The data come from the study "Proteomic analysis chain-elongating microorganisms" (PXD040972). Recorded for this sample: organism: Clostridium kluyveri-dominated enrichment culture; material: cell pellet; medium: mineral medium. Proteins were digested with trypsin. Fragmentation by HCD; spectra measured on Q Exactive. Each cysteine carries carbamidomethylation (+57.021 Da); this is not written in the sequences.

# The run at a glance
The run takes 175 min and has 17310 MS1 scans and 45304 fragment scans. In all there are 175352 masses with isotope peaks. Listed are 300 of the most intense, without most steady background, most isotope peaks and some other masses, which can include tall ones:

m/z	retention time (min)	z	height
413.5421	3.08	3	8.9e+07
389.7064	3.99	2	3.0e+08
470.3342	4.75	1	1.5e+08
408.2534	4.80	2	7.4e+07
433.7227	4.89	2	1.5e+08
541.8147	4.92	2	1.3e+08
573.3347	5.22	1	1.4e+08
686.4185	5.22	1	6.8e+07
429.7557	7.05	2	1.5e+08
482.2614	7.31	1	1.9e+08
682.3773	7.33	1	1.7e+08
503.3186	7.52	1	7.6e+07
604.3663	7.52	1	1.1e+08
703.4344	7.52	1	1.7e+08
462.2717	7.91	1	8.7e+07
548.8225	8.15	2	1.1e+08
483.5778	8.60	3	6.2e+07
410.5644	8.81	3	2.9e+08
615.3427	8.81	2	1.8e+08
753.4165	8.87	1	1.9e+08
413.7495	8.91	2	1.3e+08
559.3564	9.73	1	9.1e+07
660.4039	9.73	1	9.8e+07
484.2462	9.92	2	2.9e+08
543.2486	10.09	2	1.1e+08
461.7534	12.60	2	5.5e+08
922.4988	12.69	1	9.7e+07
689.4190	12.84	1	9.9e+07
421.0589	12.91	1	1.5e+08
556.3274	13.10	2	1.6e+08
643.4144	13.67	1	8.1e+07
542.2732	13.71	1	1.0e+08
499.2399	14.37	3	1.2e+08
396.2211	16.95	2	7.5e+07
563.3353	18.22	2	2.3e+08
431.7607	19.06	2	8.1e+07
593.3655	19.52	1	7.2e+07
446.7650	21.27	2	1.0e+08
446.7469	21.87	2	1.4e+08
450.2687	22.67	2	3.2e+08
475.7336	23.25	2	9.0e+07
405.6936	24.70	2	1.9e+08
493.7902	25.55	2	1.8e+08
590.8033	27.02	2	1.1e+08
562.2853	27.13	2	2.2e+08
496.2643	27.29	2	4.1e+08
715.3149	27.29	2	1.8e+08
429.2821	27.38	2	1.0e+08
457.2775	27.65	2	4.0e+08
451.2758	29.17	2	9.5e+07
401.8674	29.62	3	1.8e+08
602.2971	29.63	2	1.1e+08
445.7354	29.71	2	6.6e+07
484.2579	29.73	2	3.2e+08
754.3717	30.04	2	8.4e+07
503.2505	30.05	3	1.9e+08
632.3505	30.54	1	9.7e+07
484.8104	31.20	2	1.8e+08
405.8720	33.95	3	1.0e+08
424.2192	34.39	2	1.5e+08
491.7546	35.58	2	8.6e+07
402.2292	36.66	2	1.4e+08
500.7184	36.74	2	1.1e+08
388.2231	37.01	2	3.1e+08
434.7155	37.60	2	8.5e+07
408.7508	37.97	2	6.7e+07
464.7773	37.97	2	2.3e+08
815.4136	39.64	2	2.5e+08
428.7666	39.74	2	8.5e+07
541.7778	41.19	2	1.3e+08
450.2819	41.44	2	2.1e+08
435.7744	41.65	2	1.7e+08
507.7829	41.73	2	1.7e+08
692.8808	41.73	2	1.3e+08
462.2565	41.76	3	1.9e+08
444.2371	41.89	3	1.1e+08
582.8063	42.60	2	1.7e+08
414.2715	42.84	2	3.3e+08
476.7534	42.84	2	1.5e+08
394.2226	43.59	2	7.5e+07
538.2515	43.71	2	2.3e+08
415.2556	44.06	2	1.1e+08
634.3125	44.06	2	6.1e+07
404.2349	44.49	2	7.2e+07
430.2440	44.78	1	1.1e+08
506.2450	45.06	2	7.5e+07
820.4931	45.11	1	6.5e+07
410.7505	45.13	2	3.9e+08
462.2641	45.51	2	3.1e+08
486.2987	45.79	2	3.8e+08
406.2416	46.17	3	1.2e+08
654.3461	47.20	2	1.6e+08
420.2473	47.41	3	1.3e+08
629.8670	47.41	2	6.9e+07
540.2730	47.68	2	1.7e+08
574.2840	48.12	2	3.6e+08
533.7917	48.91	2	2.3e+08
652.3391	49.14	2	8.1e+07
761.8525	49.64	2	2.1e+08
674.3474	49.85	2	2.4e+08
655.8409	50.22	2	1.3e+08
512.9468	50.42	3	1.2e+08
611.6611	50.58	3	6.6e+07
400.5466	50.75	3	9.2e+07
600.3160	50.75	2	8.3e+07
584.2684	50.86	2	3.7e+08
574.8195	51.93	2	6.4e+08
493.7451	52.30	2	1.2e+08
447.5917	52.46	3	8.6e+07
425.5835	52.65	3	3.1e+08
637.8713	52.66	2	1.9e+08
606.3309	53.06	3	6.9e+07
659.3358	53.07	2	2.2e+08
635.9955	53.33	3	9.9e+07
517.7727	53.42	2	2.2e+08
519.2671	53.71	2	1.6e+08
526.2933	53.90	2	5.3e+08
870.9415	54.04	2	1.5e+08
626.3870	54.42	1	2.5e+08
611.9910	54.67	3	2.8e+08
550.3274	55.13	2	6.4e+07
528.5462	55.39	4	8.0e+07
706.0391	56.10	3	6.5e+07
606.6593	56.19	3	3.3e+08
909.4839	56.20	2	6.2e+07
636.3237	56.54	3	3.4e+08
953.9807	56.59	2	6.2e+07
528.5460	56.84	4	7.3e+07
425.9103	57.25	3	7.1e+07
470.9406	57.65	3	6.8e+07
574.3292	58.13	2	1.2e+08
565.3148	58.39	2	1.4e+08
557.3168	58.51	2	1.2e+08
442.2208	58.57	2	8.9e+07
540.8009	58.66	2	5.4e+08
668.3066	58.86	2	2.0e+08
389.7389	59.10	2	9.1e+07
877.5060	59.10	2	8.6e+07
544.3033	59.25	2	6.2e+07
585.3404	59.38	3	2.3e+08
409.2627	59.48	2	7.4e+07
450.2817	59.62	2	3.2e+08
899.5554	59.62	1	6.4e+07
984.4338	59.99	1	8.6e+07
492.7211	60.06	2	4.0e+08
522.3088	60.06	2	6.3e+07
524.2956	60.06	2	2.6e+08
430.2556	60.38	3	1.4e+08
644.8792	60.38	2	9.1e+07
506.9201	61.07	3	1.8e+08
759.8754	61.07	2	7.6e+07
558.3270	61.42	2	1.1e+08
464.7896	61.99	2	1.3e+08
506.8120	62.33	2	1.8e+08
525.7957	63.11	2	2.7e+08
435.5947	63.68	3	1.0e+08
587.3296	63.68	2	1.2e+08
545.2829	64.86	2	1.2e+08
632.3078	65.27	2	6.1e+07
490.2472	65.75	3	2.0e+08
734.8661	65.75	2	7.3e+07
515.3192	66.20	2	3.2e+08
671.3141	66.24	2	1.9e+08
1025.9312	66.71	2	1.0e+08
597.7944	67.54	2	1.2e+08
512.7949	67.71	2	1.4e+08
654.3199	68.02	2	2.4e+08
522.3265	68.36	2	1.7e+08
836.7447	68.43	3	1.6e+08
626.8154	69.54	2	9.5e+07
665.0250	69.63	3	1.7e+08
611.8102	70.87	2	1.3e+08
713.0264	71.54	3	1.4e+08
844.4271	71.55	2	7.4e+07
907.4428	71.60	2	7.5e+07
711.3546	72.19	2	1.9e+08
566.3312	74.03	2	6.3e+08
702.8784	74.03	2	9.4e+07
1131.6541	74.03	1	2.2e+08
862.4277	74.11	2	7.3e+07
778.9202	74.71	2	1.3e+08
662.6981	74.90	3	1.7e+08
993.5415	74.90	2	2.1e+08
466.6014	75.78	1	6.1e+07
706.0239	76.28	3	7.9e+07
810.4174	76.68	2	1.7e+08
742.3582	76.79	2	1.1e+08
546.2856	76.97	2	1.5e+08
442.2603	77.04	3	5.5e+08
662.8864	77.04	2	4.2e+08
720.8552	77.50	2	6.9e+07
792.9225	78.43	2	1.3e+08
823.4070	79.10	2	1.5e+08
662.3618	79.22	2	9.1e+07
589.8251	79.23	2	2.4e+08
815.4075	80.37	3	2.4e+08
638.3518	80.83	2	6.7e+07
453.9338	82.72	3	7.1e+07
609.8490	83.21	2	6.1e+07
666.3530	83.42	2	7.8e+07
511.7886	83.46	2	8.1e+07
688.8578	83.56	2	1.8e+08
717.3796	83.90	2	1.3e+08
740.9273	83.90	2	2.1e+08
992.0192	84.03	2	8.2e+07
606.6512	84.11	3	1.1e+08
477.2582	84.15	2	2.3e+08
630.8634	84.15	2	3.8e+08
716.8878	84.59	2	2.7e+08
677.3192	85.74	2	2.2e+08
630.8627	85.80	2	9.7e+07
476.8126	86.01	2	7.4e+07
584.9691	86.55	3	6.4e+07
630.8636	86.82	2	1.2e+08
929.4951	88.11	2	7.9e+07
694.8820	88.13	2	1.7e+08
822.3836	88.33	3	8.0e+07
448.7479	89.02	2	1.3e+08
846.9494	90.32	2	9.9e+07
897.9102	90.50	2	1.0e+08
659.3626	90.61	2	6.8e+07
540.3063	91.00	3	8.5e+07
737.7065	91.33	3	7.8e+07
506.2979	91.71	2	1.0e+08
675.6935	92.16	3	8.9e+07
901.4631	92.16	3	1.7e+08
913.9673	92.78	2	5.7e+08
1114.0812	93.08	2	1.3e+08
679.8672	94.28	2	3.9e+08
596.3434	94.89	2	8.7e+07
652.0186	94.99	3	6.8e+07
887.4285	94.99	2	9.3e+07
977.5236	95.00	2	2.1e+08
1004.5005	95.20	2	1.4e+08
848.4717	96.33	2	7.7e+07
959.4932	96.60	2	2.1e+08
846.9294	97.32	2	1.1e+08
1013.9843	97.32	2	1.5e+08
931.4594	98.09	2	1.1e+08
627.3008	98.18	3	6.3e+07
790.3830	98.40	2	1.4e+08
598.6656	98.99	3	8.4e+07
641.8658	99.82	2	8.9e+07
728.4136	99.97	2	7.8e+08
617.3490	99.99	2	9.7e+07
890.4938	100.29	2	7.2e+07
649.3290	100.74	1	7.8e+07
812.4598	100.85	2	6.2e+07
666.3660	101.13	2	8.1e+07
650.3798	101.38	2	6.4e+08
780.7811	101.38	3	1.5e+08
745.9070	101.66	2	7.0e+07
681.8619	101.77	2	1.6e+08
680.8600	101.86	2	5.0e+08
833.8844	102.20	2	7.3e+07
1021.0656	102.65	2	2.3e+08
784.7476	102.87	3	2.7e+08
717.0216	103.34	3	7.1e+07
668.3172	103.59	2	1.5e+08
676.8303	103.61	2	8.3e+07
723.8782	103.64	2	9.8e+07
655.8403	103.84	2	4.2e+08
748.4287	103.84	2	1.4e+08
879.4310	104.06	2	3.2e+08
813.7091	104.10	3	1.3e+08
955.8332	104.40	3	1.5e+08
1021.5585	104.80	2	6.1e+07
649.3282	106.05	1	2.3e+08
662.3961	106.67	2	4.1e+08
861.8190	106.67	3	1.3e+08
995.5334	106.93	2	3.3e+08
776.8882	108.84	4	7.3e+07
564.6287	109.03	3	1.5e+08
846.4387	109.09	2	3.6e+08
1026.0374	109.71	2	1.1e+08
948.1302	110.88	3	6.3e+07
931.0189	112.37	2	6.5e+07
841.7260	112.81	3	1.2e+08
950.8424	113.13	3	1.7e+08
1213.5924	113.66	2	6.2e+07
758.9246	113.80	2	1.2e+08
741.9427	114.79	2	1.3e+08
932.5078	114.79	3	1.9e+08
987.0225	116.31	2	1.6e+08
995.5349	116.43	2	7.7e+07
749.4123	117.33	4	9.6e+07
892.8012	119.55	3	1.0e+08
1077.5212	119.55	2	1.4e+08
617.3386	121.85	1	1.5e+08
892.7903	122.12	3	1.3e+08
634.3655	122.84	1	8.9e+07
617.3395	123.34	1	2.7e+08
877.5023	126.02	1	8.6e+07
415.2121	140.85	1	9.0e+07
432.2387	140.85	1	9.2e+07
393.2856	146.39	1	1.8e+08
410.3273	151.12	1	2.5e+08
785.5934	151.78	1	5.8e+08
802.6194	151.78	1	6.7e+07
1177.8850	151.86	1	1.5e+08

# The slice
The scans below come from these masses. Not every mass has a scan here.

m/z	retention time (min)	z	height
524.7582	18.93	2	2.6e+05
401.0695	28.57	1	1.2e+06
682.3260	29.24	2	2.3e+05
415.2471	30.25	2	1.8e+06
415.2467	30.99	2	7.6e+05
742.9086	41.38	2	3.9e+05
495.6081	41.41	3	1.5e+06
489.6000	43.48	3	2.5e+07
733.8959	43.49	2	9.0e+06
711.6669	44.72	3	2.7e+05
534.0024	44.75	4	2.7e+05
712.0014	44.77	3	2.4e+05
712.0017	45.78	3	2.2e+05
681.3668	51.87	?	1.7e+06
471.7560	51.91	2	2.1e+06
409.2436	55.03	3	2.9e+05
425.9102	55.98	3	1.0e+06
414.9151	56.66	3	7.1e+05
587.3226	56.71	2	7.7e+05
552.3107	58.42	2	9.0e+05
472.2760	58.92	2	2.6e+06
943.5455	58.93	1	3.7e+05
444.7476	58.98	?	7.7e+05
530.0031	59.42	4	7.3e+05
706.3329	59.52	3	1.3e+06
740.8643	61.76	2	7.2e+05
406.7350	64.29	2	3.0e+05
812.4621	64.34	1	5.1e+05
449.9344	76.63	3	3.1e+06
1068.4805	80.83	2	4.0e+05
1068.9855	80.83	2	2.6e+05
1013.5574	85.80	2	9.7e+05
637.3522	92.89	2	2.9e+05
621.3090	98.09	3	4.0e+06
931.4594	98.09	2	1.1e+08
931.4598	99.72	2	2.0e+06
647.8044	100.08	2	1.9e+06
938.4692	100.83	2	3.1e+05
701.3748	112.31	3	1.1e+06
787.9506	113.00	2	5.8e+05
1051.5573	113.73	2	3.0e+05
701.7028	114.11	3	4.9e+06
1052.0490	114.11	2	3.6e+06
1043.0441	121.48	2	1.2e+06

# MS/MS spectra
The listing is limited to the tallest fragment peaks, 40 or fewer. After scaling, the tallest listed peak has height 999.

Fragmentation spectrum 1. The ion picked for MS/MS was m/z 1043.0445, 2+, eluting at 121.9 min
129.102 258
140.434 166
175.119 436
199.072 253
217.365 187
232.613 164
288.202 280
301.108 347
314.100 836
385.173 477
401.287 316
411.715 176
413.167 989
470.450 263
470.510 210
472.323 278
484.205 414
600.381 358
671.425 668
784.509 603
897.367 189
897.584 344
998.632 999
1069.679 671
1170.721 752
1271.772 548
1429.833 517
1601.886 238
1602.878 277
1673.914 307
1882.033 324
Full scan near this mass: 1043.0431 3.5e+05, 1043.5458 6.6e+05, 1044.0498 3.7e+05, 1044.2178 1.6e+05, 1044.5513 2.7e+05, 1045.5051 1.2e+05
Peak labels:
m/z 175.119: y1 +R
m/z 288.202: y2 +I
m/z 401.287: y3 +I
m/z 472.323: y4 +A
m/z 600.381: y5 +Q
m/z 671.425: y6 +A
m/z 784.509: y7 +L
m/z 897.584: y8 +L
m/z 998.632: y9 +T
m/z 1069.679: y10 +A
m/z 1170.721: y11 +T
m/z 1271.772: y12 +T
m/z 1429.833: y14 +GT
m/z 1601.886: y16 +GD
m/z 199.072: b2 +TN[-17.0265]
m/z 314.100: b3 +D
m/z 413.167: b4 +V
m/z 484.205: b5 +A
m/z 897.367: b10-H2O
m/z 385.173: a4
m/z 1602.878: y16 iso1
Leading candidate: TN[-17.0265]DVAGDGTTTATLLAQAIIR [fair]

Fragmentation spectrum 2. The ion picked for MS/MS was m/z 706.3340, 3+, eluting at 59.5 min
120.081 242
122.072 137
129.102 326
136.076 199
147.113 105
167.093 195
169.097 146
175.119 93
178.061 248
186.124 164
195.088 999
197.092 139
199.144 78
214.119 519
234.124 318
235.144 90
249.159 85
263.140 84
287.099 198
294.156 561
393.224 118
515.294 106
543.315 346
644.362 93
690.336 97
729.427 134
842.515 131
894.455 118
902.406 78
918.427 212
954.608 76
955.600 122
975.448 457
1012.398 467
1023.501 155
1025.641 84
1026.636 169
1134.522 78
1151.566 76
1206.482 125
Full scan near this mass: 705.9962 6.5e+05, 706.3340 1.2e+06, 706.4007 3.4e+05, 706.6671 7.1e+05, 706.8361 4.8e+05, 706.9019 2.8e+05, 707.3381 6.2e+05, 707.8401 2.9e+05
Peak labels:
m/z 175.119: y1 +R
m/z 690.336: y5
m/z 918.427: y7 +PM
m/z 975.448: y8 +G
m/z 195.088: b2 +GH
m/z 294.156: b3 +V
m/z 393.224: b4 +V
m/z 167.093: a2
m/z 136.076: immonium Y
Leading candidate: GHVVYIDDDKGPMCQLNR [good]

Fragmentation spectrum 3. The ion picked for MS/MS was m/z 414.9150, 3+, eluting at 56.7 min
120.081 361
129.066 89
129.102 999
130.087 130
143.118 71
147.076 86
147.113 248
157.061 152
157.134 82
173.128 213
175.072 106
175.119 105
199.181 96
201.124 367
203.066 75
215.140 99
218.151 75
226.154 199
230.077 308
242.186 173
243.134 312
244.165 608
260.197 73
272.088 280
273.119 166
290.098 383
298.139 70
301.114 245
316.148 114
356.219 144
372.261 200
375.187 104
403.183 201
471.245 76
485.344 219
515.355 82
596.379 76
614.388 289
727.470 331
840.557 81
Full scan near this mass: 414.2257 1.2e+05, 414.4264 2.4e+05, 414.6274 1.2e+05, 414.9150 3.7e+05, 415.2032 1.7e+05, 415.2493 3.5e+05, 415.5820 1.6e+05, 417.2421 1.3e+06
Peak labels:
m/z 147.113: y1 +K
m/z 244.165: y2 +P
m/z 372.261: y3 +K
m/z 485.344: y4 +I
m/z 614.388: y5 +E
m/z 727.470: y6 +L
m/z 840.557: y7 +I
m/z 201.124: b2 +LS
m/z 403.183: b4 +SD
m/z 129.102: y1-H2O
m/z 130.087: y1-NH3
m/z 226.154: y2-H2O
m/z 596.379: y5-H2O
m/z 173.128: a2
m/z 375.187: a4
m/z 272.088: int(SSD-H2O)
m/z 290.098: int(SSD)
m/z 298.139: int(SDI-H2O)
m/z 316.148: int(SDI)
m/z 356.219: int(ILE)
m/z 471.245: int(DILE)
Leading candidate: LSSDILEIKPK [firm]

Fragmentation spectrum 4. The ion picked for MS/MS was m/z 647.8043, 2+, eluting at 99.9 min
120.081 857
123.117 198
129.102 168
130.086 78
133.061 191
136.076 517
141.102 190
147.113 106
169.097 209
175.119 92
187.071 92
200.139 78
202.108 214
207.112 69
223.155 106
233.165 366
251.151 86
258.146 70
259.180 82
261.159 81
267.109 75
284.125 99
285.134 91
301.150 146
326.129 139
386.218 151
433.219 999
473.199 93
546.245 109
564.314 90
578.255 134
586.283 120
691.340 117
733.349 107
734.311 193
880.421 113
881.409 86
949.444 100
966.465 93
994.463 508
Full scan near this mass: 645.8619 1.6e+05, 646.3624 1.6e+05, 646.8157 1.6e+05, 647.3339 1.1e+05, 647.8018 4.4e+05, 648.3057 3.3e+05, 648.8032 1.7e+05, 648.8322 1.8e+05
Peak labels:
m/z 133.061: y1 +N
m/z 301.150: y3 +PA
m/z 261.159: b2 +FI
m/z 586.283: b5 +GMH
m/z 733.349: b6 +F
m/z 880.421: b7 +F
m/z 994.463: b8 +N
m/z 187.071: y2-NH3
m/z 284.125: y3-NH3
m/z 233.165: a2
m/z 966.465: a8
m/z 326.129: int(GMH)
m/z 473.199: int(GMHF)
m/z 546.245: int(HFFN)
m/z 120.081: immonium F
Leading candidate: FIGMHFFNPAN [firm]

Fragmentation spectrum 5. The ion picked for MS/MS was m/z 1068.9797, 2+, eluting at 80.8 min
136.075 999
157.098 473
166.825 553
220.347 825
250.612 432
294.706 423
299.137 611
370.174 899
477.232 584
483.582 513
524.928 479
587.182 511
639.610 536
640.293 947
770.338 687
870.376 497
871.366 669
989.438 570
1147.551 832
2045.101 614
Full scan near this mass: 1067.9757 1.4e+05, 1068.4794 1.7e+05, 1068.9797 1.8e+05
Peak labels:
m/z 477.232: y4
m/z 640.293: y5 +Y
m/z 299.137: b3 +SPN
m/z 370.174: b4 +A
m/z 989.438: b9
m/z 157.098: a2
m/z 136.075: immonium Y
Leading candidate: SPNANENVYYLTEYSNEK selected as M+2 [fair] or SPNANEN[+0.9840]VYYLTEYSNEK selected as M+1 [speculative]
The extra dalton could be deamidation or an isotope peak.

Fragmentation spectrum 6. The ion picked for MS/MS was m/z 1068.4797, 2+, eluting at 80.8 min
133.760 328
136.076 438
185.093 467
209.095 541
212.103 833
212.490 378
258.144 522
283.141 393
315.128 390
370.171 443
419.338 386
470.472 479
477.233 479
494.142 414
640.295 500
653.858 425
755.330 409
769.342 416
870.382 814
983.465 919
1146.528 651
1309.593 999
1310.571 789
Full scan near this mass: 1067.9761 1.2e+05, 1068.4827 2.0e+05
Peak labels:
m/z 477.233: y4
m/z 640.295: y5 +Y
m/z 769.342: y6 +E
m/z 870.382: y7 +T
m/z 983.465: y8 +L
m/z 1146.528: y9 +Y
m/z 1309.593: y10 +Y
m/z 185.093: b2 +SP
m/z 370.171: b4 +NA
m/z 258.144: y2-H2O
m/z 212.103: int(PN)
m/z 283.141: int(PNA)
m/z 315.128: int(ANE)
m/z 136.076: immonium Y
Leading candidate: SPNANENVYYLTEYSNEK selected as M+1 [good] or SPNANEN[+0.9840]VYYLTEYSNEK [speculative] or SPNAN[+0.9840]ENVYYLTEYSNEK [speculative]
The extra dalton could be deamidation or an isotope peak.

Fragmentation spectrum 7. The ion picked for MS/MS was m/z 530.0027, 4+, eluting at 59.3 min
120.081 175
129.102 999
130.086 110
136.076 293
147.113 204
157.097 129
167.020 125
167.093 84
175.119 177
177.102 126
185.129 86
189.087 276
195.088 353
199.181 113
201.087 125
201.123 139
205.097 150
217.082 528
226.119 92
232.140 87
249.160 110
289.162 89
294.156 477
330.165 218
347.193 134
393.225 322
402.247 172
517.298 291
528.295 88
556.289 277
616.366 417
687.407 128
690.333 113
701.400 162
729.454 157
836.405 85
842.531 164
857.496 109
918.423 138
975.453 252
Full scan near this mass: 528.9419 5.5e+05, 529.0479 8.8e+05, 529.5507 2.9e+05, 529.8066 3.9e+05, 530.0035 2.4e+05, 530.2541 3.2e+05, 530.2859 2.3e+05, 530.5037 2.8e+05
The same neutral mass as scan 2, at another charge and at about the same time. Shared peaks include scan 2's b2, b3, b4, y1, y5, y7 and y8.
Peak labels:
m/z 175.119: y1 +R
m/z 289.162: y2 +N
m/z 402.247: y3 +L
m/z 690.333: y5 +CQ
m/z 918.423: y7 +PM
m/z 975.453: y8 +G
m/z 195.088: b2 +GH
m/z 294.156: b3 +V
m/z 393.225: b4 +V
m/z 556.289: b5 +Y
m/z 167.093: a2
m/z 528.295: a5
m/z 136.076: immonium Y
Leading candidate: GHVVYIDDDKGPMCQLNR [firm]

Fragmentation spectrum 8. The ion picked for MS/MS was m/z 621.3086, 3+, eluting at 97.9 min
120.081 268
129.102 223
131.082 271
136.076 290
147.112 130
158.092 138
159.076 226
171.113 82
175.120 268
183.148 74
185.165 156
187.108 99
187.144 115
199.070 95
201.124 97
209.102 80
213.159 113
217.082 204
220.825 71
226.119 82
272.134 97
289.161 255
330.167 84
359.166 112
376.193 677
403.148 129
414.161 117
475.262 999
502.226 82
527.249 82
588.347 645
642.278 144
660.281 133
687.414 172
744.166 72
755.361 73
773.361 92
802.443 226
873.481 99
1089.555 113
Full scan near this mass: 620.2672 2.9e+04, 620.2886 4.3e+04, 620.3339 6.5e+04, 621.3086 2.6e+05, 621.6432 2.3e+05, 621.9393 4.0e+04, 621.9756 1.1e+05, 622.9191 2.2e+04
Peak labels:
m/z 175.120: y1 +R
m/z 289.161: y3 +GG
m/z 376.193: y4 +S
m/z 475.262: y5 +V
m/z 588.347: y6 +I
m/z 687.414: y7 +V
m/z 802.443: y8 +D
m/z 873.481: y9 +A
m/z 1089.555: y11 +SE
m/z 159.076: b2 +SA
m/z 660.281: b7
m/z 773.361: b8 +I
m/z 158.092: y1-NH3
m/z 272.134: y3-NH3
m/z 359.166: y4-NH3
m/z 414.161: b5-H2O
m/z 527.249: b6-H2O
m/z 642.278: b7-H2O
m/z 755.361: b8-H2O
m/z 131.082: a2
m/z 185.165: int(VI-CO)
m/z 187.108: int(VS)
m/z 199.070: int(DT-H2O)
m/z 201.124: int(IS)
m/z 213.159: int(VI)
m/z 217.082: int(DT)
m/z 330.167: int(DTI)
m/z 403.148: int(SEAD)
Leading candidate: SAGDTIDISEADVIVSGGR [firm]

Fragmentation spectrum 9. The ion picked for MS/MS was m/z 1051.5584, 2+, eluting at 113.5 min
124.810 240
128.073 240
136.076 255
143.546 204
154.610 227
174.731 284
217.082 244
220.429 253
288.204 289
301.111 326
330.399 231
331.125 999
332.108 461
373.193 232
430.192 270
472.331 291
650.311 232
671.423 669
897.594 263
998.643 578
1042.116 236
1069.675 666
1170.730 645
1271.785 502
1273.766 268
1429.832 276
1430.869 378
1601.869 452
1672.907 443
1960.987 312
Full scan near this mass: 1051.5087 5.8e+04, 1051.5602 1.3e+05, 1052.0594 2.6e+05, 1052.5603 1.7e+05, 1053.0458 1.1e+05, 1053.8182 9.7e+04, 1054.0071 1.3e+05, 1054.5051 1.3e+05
Peak labels:
m/z 288.204: y2 +IR
m/z 472.331: y4 +AI
m/z 671.423: y6 +AQ
m/z 897.594: y8 +LL
m/z 998.643: y9 +T
m/z 1069.675: y10 +A
m/z 1170.730: y11 +T
m/z 1271.785: y12 +T
m/z 1429.832: y14 +GT
m/z 1601.869: y16 +GD
m/z 1672.907: y17 +A
m/z 331.125: b3 +TND
m/z 430.192: b4 +V
Leading candidate: TNDVAGDGTTTATLLAQAIIR [firm]

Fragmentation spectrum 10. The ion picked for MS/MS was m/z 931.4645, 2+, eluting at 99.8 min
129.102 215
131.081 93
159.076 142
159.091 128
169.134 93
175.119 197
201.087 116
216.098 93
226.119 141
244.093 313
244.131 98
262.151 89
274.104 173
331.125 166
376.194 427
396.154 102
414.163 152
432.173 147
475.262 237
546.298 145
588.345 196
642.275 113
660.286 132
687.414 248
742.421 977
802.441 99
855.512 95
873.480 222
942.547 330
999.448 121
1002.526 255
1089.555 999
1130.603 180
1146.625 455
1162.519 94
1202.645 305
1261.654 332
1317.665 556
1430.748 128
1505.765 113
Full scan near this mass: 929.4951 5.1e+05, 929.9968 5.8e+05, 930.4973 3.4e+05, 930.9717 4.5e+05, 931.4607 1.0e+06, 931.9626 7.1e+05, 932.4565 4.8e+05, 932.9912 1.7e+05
Same neutral mass as scan 8, in a different charge state, but 2 min later. Shared peaks include scan 8's y1, y4, y5, y6, y7, y8, y9 and y11.
Peak labels:
m/z 175.119: y1 +R
m/z 376.194: y4 +SGG
m/z 475.262: y5 +V
m/z 588.345: y6 +I
m/z 687.414: y7 +V
m/z 802.441: y8 +D
m/z 873.480: y9 +A
m/z 1002.526: y10 +E
m/z 1089.555: y11 +S
m/z 1202.645: y12 +I
m/z 1317.665: y13 +D
m/z 1430.748: y14 +I
m/z 159.076: b2 +SA
m/z 216.098: b3 +G
m/z 331.125: b4 +D
m/z 432.173: b5 +T
m/z 660.286: b7 +ID
m/z 414.163: b5-H2O
m/z 642.275: b7-H2O
m/z 131.081: a2
m/z 201.087: int(EA)
m/z 226.119: int(VSG-H2O)
m/z 244.093: int(AGD)
m/z 244.131: int(VSG)
m/z 274.104: int(GDT)
Leading candidate: SAGDTIDISEADVIVSGGR [firm]

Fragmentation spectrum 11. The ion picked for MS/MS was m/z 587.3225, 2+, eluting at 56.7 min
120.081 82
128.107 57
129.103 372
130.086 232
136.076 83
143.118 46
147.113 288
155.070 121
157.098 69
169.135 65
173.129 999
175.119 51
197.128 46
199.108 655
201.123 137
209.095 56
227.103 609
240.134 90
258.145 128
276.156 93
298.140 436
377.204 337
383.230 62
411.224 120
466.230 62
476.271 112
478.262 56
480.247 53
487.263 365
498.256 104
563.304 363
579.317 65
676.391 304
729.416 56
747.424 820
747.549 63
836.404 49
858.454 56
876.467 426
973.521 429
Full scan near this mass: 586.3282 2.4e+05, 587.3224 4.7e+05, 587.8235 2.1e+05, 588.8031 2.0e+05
Peak labels:
m/z 147.113: y1 +K
m/z 276.156: y2 +E
m/z 377.204: y3 +T
m/z 476.271: y4 +V
m/z 563.304: y5 +S
m/z 676.391: y6 +L
m/z 747.424: y7 +A
m/z 876.467: y8 +E
m/z 973.521: y9 +P
m/z 487.263: y9^2
m/z 201.123: b2 +SL
m/z 498.256: b5 +PEA
m/z 129.103: y1-H2O
m/z 130.086: y1-NH3
m/z 258.145: y2-H2O
m/z 729.416: y7-H2O
m/z 858.454: y8-H2O
m/z 478.262: y9-H2O^2
m/z 480.247: b5-H2O
m/z 173.129: a2
m/z 199.108: int(PE-CO)
m/z 227.103: int(PE)
m/z 298.140: int(PEA)
m/z 411.224: int(LPEA)
Leading candidate: SLPEALSVTEK [firm]

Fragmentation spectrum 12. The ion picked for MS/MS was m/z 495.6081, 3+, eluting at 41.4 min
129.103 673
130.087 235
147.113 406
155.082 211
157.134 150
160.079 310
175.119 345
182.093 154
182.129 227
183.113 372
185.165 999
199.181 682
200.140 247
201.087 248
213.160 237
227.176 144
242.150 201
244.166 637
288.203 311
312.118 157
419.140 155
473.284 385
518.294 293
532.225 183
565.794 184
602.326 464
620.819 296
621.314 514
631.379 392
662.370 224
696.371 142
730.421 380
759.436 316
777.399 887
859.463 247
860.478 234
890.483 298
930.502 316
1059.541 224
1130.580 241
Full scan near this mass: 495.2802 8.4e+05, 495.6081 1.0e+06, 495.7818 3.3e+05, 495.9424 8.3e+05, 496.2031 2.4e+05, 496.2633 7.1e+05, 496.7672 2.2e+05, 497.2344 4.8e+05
Peak labels:
m/z 175.119: y1 +R
m/z 288.203: y2 +I
m/z 473.284: y4 +AN
m/z 602.326: y5 +E
m/z 730.421: y6 +K
m/z 859.463: y7 +E
m/z 930.502: y8 +A
m/z 1059.541: y9 +E
m/z 1130.580: y10 +A
m/z 565.794: y10^2
m/z 227.176: b2 +IL
m/z 620.819: y11-H2O^2
m/z 621.314: y11-NH3^2
m/z 199.181: a2
Leading candidate: ILQAEAEKEANIR [firm]

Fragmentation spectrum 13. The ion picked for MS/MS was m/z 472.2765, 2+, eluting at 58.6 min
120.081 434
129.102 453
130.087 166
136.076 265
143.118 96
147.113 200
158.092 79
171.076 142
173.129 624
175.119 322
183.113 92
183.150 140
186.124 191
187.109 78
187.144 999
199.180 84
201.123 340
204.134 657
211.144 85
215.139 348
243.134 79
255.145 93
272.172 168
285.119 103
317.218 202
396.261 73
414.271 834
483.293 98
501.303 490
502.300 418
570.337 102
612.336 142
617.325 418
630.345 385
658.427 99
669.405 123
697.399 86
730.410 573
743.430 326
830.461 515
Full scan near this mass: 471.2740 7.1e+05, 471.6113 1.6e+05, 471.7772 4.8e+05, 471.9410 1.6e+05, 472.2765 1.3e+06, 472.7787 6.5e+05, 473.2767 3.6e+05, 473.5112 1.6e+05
Peak labels:
m/z 147.113: y1 +K
m/z 204.134: y2 +G
m/z 317.218: y3 +L
m/z 414.271: y4 +P
m/z 501.303: y5 +S
m/z 630.345: y6 +E
m/z 743.430: y7 +I
m/z 830.461: y8 +S
m/z 201.123: b2 +IS
m/z 129.102: y1-H2O
m/z 130.087: y1-NH3
m/z 186.124: y2-H2O
m/z 187.109: y2-NH3
m/z 396.261: y4-H2O
m/z 483.293: y5-H2O
m/z 612.336: y6-H2O
m/z 183.113: b2-H2O
m/z 173.129: a2
m/z 183.150: int(PL-CO)
m/z 211.144: int(PL)
m/z 215.139: int(IE-CO)
m/z 243.134: int(IE)
Leading candidate: ISIESPLGK [firm]

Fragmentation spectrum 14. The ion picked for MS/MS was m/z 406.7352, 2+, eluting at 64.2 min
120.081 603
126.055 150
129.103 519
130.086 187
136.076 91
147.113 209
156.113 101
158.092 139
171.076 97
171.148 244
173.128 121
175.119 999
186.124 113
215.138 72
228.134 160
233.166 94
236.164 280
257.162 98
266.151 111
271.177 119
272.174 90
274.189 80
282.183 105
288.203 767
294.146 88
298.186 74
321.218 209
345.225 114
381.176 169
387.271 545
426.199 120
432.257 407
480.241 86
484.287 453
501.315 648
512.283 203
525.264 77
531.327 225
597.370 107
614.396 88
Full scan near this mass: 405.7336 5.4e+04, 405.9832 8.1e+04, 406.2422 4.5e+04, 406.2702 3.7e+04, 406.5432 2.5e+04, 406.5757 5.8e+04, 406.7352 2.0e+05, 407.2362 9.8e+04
Peak labels:
m/z 175.119: y1 +R
m/z 288.203: y2 +L
m/z 387.271: y3 +V
m/z 501.315: y4 +N
m/z 614.396: y5 +L
m/z 426.199: b4
m/z 525.264: b5 +V
m/z 158.092: y1-NH3
m/z 271.177: y2-NH3
m/z 484.287: y4-NH3
m/z 597.370: y5-NH3
m/z 294.146: b3-H2O
m/z 171.076: a2
m/z 228.134: int(LN)
Leading candidate: [-17.0265]-QSLNVLR [firm]

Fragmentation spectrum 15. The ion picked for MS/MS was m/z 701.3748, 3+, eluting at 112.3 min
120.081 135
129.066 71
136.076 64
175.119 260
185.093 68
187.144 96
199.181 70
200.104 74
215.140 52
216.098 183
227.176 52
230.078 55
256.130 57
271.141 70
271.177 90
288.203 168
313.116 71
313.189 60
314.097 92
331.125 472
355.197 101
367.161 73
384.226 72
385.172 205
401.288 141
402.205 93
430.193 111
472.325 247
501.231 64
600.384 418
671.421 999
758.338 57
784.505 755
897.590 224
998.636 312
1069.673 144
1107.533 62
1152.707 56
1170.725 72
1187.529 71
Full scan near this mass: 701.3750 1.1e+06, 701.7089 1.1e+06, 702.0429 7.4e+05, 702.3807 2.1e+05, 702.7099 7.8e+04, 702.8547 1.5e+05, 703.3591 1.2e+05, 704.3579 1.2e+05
Same neutral mass as scan 9, in a different charge state. Shared peaks include that scan's b4, y2, y4, y6, y8, y9, y10 and y11.
Peak labels:
m/z 175.119: y1 +R
m/z 288.203: y2 +I
m/z 401.288: y3 +I
m/z 472.325: y4 +A
m/z 600.384: y5 +Q
m/z 671.421: y6 +A
m/z 784.505: y7 +L
m/z 897.590: y8 +L
m/z 998.636: y9 +T
m/z 1069.673: y10 +A
m/z 1170.725: y11 +T
m/z 216.098: b2 +TN
m/z 331.125: b3 +D
m/z 430.193: b4 +V
m/z 501.231: b5 +A
m/z 271.177: y2-NH3
m/z 1152.707: y11-H2O
m/z 313.116: b3-H2O
m/z 314.097: b3-NH3
m/z 1187.529: b13-H2O
m/z 129.066: int(AG)
m/z 187.144: int(TL-CO)
m/z 199.181: int(LL-CO)
m/z 200.104: int(AQ)
m/z 215.140: int(TL)
m/z 227.176: int(LL)
m/z 230.078: int(ND)
m/z 271.141: int(AQA)
m/z 313.189: int(LAQ)
m/z 384.226: int(LAQA)
Leading candidate: TNDVAGDGTTTATLLAQAIIR [firm]

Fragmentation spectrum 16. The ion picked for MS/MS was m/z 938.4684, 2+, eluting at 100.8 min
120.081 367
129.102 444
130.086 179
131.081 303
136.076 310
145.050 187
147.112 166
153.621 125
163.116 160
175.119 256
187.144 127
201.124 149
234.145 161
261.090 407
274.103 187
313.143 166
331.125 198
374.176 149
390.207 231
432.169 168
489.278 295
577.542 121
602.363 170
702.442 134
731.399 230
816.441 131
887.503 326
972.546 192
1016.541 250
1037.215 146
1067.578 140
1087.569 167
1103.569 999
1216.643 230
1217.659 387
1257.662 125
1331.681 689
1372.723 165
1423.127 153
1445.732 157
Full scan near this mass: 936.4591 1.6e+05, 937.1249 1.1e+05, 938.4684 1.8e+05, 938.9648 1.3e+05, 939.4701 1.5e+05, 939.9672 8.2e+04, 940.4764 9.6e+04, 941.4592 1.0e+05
Relative to scan 10, this peptide measures about 14.01 Da heavier. Recurring here: scan 10's b4 and b5. Shifted by that mass: scan 10's y4 to 390.207, y5 to 489.278, y6 to 602.363, y8 to 816.441, y9 to 887.503.
Peak labels:
m/z 390.207: y4
m/z 489.278: y5 +V
m/z 602.363: y6 +I
m/z 816.441: y8 +DV
m/z 887.503: y9 +A
m/z 1016.541: y10 +E
m/z 1103.569: y11 +S
m/z 1216.643: y12 +I
m/z 1331.681: y13 +D
m/z 331.125: b4
m/z 432.169: b5 +T
m/z 131.081: a2
m/z 201.124: int(IS)
m/z 274.103: int(GDT)
Leading candidate: SAGDTIDISEADVIVSGGR[+14.0157] [tentative]

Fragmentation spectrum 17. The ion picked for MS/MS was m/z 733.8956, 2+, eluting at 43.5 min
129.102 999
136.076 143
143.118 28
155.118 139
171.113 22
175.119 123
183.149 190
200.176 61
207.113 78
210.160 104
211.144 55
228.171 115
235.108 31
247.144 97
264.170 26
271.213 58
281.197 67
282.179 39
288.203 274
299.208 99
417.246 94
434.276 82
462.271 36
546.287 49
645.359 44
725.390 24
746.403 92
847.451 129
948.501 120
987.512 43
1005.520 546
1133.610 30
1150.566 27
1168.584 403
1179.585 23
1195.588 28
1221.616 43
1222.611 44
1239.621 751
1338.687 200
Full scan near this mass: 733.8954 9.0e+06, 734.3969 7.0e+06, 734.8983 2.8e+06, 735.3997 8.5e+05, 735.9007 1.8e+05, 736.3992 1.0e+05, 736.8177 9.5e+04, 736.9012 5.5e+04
Peak labels:
m/z 175.119: y1 +R
m/z 288.203: y2 +I
m/z 417.246: y3 +E
m/z 546.287: y4 +E
m/z 645.359: y5 +V
m/z 746.403: y6 +T
m/z 847.451: y7 +T
m/z 948.501: y8 +T
m/z 1005.520: y9 +G
m/z 1168.584: y10 +Y
m/z 1239.621: y11 +A
m/z 1338.687: y12 +V
m/z 228.171: b2 +KV
m/z 299.208: b3 +A
m/z 462.271: b4 +Y
m/z 1179.585: b11
m/z 987.512: y9-H2O
m/z 1150.566: y10-H2O
m/z 1221.616: y11-H2O
m/z 210.160: b2-H2O
m/z 211.144: b2-NH3
m/z 281.197: b3-H2O
m/z 282.179: b3-NH3
m/z 200.176: a2
m/z 271.213: a3
m/z 434.276: a4
m/z 143.118: int(VA-CO)
m/z 171.113: int(VA)
m/z 207.113: int(AY-CO)
m/z 235.108: int(AY)
m/z 136.076: immonium Y
m/z 1222.611: y11-H2O iso1
Leading candidate: KVAYGTTTVEEIR [firm]

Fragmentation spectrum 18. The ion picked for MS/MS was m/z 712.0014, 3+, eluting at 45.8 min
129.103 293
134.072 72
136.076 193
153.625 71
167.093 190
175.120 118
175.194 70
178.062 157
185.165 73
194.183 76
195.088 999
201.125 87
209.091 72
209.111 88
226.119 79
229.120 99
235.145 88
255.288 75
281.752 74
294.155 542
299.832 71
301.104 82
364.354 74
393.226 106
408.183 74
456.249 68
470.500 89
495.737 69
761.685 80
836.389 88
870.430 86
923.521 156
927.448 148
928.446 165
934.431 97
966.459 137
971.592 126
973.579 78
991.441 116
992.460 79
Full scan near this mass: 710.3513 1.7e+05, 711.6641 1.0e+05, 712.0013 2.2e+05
Peak labels:
m/z 175.120: y1 +R
m/z 934.431: y7
m/z 991.441: y8 +G
m/z 195.088: b2 +GH
m/z 294.155: b3 +V
m/z 393.226: b4 +V
m/z 870.430: y7-CH4SO
m/z 927.448: y8-CH4SO
m/z 167.093: a2
m/z 201.125: int(ID-CO)
m/z 229.120: int(ID)
m/z 136.076: immonium Y
m/z 928.446: y8-CH4SO iso1
Leading candidate: GHVVYIDDDKGPM[+15.9949]CQLNR selected as M+1 [good]

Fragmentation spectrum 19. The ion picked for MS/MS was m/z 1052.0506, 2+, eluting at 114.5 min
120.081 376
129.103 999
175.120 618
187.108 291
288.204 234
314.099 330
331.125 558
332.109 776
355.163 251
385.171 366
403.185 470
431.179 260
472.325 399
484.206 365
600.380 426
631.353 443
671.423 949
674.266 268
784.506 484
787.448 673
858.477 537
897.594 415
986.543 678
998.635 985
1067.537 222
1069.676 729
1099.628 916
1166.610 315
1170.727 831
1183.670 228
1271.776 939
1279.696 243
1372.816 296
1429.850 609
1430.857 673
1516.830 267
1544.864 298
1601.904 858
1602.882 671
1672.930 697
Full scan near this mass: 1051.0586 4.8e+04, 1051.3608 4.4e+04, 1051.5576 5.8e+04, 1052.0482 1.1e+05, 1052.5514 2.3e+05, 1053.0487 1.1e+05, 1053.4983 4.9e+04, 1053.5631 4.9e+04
Relative to scan 15, the neutral mass is about 0.98 Da heavier. Recurring here: scan 15's y4, y5, y6, y7, y8, y9, y10 and y11. Shifted by that mass: scan 15's b3 to 332.109, b4 to 431.179.
Peak labels:
m/z 175.120: y1 +R
m/z 288.204: y2 +I
m/z 472.325: y4 +AI
m/z 600.380: y5 +Q
m/z 671.423: y6 +A
m/z 784.506: y7 +L
m/z 897.594: y8 +L
m/z 998.635: y9 +T
m/z 1069.676: y10 +A
m/z 1170.727: y11 +T
m/z 1271.776: y12 +T
m/z 1372.816: y13 +T
m/z 1429.850: y14 +G
m/z 1544.864: y15 +D
m/z 1601.904: y16 +G
m/z 1672.930: y17 +A
m/z 332.109: b3 +TN[+0.9840]D
m/z 431.179: b4 +V
m/z 674.266: b7 +AGD
m/z 314.099: b3-H2O
m/z 484.206: b5-H2O
m/z 403.185: a4
m/z 331.125: int(GDGT)
m/z 1430.857: y14 iso1
Leading candidate: TN[+0.9840]DVAGDGTTTATLLAQAIIR [firm]

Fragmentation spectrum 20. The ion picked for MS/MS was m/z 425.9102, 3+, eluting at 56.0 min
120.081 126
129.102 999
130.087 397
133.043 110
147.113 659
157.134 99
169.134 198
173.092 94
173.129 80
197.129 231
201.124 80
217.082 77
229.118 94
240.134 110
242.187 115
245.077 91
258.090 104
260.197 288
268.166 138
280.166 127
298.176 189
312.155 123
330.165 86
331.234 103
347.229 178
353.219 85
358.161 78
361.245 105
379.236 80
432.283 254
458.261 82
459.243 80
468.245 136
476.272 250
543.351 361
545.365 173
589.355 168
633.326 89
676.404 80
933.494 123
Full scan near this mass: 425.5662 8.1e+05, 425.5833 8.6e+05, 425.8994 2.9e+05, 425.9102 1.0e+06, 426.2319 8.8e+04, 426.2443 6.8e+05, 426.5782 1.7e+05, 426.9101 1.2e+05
Peak labels:
m/z 147.113: y1 +K
m/z 260.197: y2 +I
m/z 331.234: y3 +A
m/z 432.283: y4 +T
m/z 545.365: y5 +L
m/z 676.404: y6 +M
m/z 933.494: y8 +PC
m/z 242.187: b2 +IK
m/z 129.102: y1-H2O
m/z 130.087: y1-NH3
m/z 133.043: immonium C(cam)
Leading candidate: IKTPCMLTAIK [firm]

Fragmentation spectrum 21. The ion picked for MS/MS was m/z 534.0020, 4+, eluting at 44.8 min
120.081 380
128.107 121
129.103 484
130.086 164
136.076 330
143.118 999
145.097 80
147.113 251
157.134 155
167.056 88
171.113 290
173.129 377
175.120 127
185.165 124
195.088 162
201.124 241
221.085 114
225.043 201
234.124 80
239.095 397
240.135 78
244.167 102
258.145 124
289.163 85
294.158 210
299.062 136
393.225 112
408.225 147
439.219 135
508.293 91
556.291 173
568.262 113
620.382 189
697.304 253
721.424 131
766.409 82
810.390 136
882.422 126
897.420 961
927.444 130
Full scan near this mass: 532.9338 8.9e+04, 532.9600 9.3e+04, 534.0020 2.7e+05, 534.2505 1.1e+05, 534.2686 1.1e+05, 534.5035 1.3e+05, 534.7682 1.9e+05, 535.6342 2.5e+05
Relative to scan 7, the neutral mass is about 16.00 Da heavier. Recurring here: scan 7's b2, b3, b4, b5, y1 and y2.
Peak labels:
m/z 175.120: y1 +R
m/z 289.163: y2 +N
m/z 195.088: b2 +GH
m/z 294.158: b3 +V
m/z 393.225: b4 +V
m/z 556.291: b5 +Y
m/z 927.444: y8-CH4SO
m/z 136.076: immonium Y
Leading candidate: GHVVYIDDDKGPM[+15.9949]CQLNR [good]

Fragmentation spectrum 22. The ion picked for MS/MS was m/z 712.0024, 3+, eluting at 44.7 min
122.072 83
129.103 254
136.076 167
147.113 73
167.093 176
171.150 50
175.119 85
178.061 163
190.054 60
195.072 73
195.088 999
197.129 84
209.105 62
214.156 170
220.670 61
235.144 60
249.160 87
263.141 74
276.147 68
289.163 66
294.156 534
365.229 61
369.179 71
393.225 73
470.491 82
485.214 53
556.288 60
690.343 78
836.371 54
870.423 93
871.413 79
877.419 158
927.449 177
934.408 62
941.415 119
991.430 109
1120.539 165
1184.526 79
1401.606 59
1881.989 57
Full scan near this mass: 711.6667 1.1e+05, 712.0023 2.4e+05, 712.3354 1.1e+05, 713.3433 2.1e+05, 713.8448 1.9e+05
Peak labels:
m/z 175.119: y1 +R
m/z 289.163: y2 +N
m/z 690.343: y5 +CQL
m/z 934.408: y7 +PM[+15.9949]
m/z 991.430: y8 +G
m/z 195.088: b2 +GH
m/z 294.156: b3 +V
m/z 393.225: b4 +V
m/z 556.288: b5 +Y
m/z 870.423: y7-CH4SO
m/z 927.449: y8-CH4SO
m/z 276.147: b3-H2O
m/z 167.093: a2
m/z 365.229: a4
m/z 235.144: int(VY-CO)
m/z 263.141: int(VY)
m/z 136.076: immonium Y
Leading candidate: GHVVYIDDDKGPM[+15.9949]CQLNR selected as M+1 [firm]

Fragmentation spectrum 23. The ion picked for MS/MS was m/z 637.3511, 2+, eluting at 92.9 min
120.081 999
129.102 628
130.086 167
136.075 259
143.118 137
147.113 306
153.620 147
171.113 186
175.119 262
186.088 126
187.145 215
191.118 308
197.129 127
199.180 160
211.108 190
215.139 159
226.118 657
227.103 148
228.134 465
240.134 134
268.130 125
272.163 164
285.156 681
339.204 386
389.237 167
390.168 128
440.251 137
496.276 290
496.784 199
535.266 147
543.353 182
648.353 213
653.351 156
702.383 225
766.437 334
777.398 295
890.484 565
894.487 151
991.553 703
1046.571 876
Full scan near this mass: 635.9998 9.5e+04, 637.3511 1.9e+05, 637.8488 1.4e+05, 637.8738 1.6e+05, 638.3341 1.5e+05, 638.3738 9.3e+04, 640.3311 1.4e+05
Peak labels:
m/z 175.119: y1 +R
m/z 535.266: y4 +ICS
m/z 648.353: y5 +L
m/z 777.398: y6 +E
m/z 890.484: y7 +L
m/z 1046.571: y9 +GV
m/z 228.134: b2 +VQ
m/z 285.156: b3 +G
m/z 211.108: b2-NH3
m/z 268.130: b3-NH3
Leading candidate: VQGVLELICSR [firm]

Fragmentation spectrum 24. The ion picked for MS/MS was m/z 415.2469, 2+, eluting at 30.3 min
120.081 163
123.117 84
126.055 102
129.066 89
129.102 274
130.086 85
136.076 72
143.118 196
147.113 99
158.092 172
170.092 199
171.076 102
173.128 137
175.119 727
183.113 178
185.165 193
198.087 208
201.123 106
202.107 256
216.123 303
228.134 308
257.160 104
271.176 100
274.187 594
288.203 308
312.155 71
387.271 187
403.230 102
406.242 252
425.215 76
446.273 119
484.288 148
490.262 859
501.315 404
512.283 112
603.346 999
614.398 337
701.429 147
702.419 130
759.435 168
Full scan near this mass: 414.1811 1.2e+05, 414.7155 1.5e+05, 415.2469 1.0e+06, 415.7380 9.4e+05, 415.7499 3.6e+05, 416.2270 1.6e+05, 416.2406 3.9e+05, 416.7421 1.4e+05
Against scan 14, the neutral mass is about 17.02 Da heavier. Shared peaks include scan 14's y1, y2, y3, y4 and y5.
Peak labels:
m/z 175.119: y1 +R
m/z 288.203: y2 +L
m/z 387.271: y3 +V
m/z 501.315: y4 +N
m/z 614.398: y5 +L
m/z 701.429: y6 +S
m/z 158.092: y1-NH3
m/z 271.176: y2-NH3
m/z 484.288: y4-NH3
m/z 198.087: b2-H2O
m/z 312.155: b3-NH3
m/z 425.215: b4-H2O
m/z 406.242: prec-H2O^2
Leading candidate: QSLNVLR [firm]

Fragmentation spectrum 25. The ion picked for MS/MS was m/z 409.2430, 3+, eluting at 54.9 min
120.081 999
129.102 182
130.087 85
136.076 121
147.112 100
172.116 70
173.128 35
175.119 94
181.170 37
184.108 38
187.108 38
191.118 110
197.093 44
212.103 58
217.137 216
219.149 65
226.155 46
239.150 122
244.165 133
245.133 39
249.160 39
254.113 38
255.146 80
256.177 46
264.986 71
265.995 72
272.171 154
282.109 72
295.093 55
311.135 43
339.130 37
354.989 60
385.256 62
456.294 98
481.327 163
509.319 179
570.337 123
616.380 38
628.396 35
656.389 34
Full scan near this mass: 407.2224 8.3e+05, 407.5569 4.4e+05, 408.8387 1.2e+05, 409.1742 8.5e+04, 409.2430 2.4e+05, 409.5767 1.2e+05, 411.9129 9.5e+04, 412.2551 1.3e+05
Peak labels:
m/z 175.119: y1 +R
m/z 272.171: y2 +P
m/z 385.256: y3 +L
m/z 456.294: y4 +A
m/z 570.337: y5 +N
m/z 256.177: b2 +VR
m/z 509.319: b5 +PGV
m/z 656.389: b6 +F
m/z 255.146: y2-NH3
m/z 239.150: b2-NH3
m/z 120.081: b2-NH3^2
m/z 481.327: a5
m/z 628.396: a6
Leading candidate: VRPGVFNALPR [firm]

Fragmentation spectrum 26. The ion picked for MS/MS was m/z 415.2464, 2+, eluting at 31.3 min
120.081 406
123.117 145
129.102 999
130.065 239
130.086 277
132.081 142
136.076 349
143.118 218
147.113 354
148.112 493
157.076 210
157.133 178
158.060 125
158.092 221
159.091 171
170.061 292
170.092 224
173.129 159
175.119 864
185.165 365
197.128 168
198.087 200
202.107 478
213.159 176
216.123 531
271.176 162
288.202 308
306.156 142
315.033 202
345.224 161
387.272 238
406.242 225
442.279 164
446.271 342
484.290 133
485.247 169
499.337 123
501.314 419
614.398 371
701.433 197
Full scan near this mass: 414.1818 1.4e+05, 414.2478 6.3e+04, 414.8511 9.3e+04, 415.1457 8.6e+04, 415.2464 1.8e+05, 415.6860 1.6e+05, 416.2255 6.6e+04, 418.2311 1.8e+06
Same precursor as scan 24. Recurring here: scan 24's y1, y2, y3, y4, y5 and y6.
Peak labels:
m/z 175.119: y1 +R
m/z 288.202: y2 +L
m/z 387.272: y3 +V
m/z 501.314: y4 +N
m/z 614.398: y5 +L
m/z 701.433: y6 +S
m/z 158.092: y1-NH3
m/z 271.176: y2-NH3
m/z 484.290: y4-NH3
m/z 198.087: b2-H2O
m/z 406.242: prec-H2O^2
Leading candidate: QSLNVLR [firm]

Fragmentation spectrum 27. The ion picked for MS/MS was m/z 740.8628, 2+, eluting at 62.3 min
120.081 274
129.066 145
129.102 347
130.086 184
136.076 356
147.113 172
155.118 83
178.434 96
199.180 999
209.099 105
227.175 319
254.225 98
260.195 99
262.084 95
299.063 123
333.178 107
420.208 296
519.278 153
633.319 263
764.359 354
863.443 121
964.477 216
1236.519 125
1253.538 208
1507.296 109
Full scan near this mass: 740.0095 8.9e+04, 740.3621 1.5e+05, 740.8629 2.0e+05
Peak labels:
m/z 147.113: y1 +K
m/z 333.178: y3 +GE
m/z 420.208: y4 +S
m/z 519.278: y5 +V
m/z 633.319: y6 +N
m/z 764.359: y7 +M
m/z 964.477: y9 +TV
m/z 1253.538: y11 +EC
m/z 227.175: b2 +LI
m/z 129.102: y1-H2O
m/z 130.086: y1-NH3
m/z 1236.519: y11-NH3
m/z 199.180: a2
m/z 262.084: int(CT)
Leading candidate: LIECTVMNVSGEK selected as M+1 [firm]

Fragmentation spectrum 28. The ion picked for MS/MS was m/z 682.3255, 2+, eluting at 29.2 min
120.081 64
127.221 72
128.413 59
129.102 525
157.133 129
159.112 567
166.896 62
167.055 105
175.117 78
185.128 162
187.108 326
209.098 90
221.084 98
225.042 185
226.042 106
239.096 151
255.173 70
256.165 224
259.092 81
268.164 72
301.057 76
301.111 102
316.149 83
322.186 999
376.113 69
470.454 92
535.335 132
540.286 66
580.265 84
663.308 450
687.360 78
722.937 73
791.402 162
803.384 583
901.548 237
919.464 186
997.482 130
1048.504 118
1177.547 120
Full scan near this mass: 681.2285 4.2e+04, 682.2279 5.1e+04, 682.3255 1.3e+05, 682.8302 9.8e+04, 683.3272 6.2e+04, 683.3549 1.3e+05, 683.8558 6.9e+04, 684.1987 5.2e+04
Peak labels:
m/z 175.117: y1 +R
m/z 322.186: y2 +F
m/z 663.308: y5 +PED
m/z 791.402: y6 +K
m/z 919.464: y8 +GA
m/z 1048.504: y9 +E
m/z 1177.547: y10 +E
m/z 187.108: b2 +SV
m/z 316.149: b3 +E
m/z 580.265: y10-H2O^2
m/z 159.112: a2
m/z 259.092: int(EE)
m/z 120.081: immonium F
Leading candidate: SVEEGAKPEDFR [firm]

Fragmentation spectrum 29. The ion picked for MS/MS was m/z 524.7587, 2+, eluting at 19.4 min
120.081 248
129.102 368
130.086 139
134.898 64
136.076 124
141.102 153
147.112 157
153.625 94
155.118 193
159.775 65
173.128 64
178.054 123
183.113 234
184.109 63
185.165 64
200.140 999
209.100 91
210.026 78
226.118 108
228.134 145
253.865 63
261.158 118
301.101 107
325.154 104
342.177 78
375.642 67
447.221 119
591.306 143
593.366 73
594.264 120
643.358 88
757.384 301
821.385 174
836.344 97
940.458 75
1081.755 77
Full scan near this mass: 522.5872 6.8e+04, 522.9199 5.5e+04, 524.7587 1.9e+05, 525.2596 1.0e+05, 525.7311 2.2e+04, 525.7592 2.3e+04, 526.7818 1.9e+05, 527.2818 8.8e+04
Peak labels:
m/z 147.112: y1 +K
m/z 261.158: y2 +N
m/z 447.221: y4 +GE
m/z 594.264: y5 +M[+15.9949]
m/z 821.385: y7 +NI
m/z 228.134: b2 +NI
m/z 342.177: b3 +N
m/z 129.102: y1-H2O
m/z 130.086: y1-NH3
m/z 757.384: y7-CH4SO
m/z 325.154: b3-NH3
m/z 200.140: a2
Leading candidate: NINIM[+15.9949]GENK [firm]

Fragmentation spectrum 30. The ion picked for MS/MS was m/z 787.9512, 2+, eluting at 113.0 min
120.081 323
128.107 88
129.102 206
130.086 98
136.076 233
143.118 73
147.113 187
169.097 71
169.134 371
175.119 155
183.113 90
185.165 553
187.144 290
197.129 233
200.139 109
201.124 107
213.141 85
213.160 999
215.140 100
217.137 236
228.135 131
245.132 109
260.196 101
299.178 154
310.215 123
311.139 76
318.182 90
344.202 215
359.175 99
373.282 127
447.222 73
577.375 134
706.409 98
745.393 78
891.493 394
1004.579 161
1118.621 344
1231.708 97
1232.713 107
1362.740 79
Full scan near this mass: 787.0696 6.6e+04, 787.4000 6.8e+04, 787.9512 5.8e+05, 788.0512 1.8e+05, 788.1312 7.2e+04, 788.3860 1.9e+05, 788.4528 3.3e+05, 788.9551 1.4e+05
Peak labels:
m/z 147.113: y1 +K
m/z 260.196: y2 +I
m/z 373.282: y3 +L
m/z 577.375: y5 +GF
m/z 706.409: y6 +E
m/z 891.493: y8 +GQ
m/z 1004.579: y9 +L
m/z 1118.621: y10 +N
m/z 1231.708: y11 +I
m/z 1362.740: y12 +M
m/z 213.160: b2 +VL
m/z 344.202: b3 +M
m/z 129.102: y1-H2O
m/z 130.086: y1-NH3
m/z 185.165: a2
m/z 200.139: int(IN-CO)
m/z 217.137: int(LM-CO)
m/z 228.135: int(IN)
m/z 245.132: int(LM)
m/z 318.182: int(GFL)
m/z 359.175: int(MIN)
m/z 447.222: int(EGFL)
m/z 120.081: immonium F
m/z 1232.713: y11 iso1
Leading candidate: VLMINLGQEGFLIK [firm]

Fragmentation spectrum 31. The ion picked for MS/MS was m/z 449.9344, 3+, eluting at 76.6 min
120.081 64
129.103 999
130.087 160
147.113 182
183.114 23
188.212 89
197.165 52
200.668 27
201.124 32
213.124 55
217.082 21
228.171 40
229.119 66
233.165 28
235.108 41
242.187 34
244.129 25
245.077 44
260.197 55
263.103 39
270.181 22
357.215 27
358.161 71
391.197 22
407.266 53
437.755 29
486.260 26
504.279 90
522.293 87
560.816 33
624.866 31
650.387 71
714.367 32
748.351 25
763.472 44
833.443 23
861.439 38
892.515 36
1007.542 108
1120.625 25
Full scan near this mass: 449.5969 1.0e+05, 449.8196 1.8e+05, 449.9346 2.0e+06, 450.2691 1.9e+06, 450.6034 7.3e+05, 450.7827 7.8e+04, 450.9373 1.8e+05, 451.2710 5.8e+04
Peak labels:
m/z 147.113: y1 +K
m/z 260.197: y2 +I
m/z 407.266: y3 +F
m/z 522.293: y4 +D
m/z 650.387: y5 +K
m/z 763.472: y6 +L
m/z 892.515: y7 +E
m/z 1007.542: y8 +D
m/z 504.279: y8^2
m/z 1120.625: y9 +I
m/z 560.816: y9^2
m/z 624.866: y10^2 +K
m/z 228.171: b2 +VK
m/z 129.103: y1-H2O
m/z 130.087: y1-NH3
m/z 242.187: y2-H2O
m/z 437.755: y7-H2O^2
m/z 357.215: int(KID)
m/z 358.161: int(IDE)
m/z 391.197: int(KDF)
m/z 486.260: int(KIDE)
m/z 120.081: immonium F
Leading candidate: VKIDELKDFIK [firm]

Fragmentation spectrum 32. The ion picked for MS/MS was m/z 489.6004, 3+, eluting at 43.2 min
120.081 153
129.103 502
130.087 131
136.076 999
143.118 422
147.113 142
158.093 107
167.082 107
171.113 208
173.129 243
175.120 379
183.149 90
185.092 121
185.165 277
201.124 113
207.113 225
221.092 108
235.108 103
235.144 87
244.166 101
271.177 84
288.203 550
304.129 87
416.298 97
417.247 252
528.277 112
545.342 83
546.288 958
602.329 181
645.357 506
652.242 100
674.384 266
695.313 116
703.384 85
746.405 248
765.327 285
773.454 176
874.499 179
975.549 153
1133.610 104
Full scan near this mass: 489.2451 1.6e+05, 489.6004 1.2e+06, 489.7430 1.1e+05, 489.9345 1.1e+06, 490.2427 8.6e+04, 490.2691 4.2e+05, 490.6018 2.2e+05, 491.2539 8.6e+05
The same neutral mass as scan 17, in a different charge state and at about the same time. Recurring here: scan 17's y1, y2, y3, y4, y5 and y6.
Peak labels:
m/z 175.120: y1 +R
m/z 288.203: y2 +I
m/z 417.247: y3 +E
m/z 546.288: y4 +E
m/z 645.357: y5 +V
m/z 746.405: y6 +T
m/z 158.093: y1-NH3
m/z 271.177: y2-NH3
m/z 528.277: y4-H2O
m/z 602.329: b6-H2O
m/z 703.384: b7-H2O
m/z 143.118: int(VA-CO)
m/z 171.113: int(VA)
m/z 173.129: int(TV-CO)
m/z 201.124: int(TV)
m/z 207.113: int(AY-CO)
m/z 221.092: int(YG)
m/z 235.108: int(AY)
m/z 136.076: immonium Y
Leading candidate: KVAYGTTTVEEIR [firm]

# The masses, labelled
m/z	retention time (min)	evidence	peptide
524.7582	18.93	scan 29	NINIM[+15.9949]GENK
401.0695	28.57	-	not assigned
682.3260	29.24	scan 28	SVEEGAKPEDFR
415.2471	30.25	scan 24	QSLNVLR
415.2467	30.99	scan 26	QSLNVLR
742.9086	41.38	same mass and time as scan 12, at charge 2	ILQAEAEKEANIR
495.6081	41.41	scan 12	ILQAEAEKEANIR
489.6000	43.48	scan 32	KVAYGTTTVEEIR
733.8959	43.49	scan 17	KVAYGTTTVEEIR
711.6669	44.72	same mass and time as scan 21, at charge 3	GHVVYIDDDKGPM[+15.9949]CQLNR
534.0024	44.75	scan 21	GHVVYIDDDKGPM[+15.9949]CQLNR
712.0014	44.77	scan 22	GHVVYIDDDKGPM[+15.9949]CQLNR selected as M+1
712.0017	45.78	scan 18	GHVVYIDDDKGPM[+15.9949]CQLNR selected as M+1
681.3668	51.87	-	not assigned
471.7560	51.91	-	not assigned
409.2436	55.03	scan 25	VRPGVFNALPR
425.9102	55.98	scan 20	IKTPCMLTAIK
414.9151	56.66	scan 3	LSSDILEIKPK
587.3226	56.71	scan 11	SLPEALSVTEK
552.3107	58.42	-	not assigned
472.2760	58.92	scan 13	ISIESPLGK
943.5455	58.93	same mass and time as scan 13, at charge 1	ISIESPLGK
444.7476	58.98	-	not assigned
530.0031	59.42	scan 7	GHVVYIDDDKGPMCQLNR
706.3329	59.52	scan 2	GHVVYIDDDKGPMCQLNR
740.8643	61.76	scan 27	LIECTVMNVSGEK selected as M+1
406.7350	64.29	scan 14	[-17.0265]-QSLNVLR
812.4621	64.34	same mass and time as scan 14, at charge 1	[-17.0265]-QSLNVLR
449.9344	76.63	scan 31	VKIDELKDFIK
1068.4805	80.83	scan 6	SPNANENVYYLTEYSNEK selected as M+1
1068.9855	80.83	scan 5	SPNANENVYYLTEYSNEK selected as M+2 (uncertain)
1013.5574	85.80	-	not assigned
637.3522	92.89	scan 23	VQGVLELICSR
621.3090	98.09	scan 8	SAGDTIDISEADVIVSGGR
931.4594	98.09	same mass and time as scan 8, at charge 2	SAGDTIDISEADVIVSGGR
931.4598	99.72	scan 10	SAGDTIDISEADVIVSGGR
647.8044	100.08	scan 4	FIGMHFFNPAN
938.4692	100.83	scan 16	SAGDTIDISEADVIVSGGR[+14.0157] (uncertain)
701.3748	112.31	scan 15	TNDVAGDGTTTATLLAQAIIR
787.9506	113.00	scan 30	VLMINLGQEGFLIK
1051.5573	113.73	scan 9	TNDVAGDGTTTATLLAQAIIR
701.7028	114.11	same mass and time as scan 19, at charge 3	TN[+0.9840]DVAGDGTTTATLLAQAIIR
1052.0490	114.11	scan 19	TN[+0.9840]DVAGDGTTTATLLAQAIIR
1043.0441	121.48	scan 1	TN[-17.0265]DVAGDGTTTATLLAQAIIR (uncertain)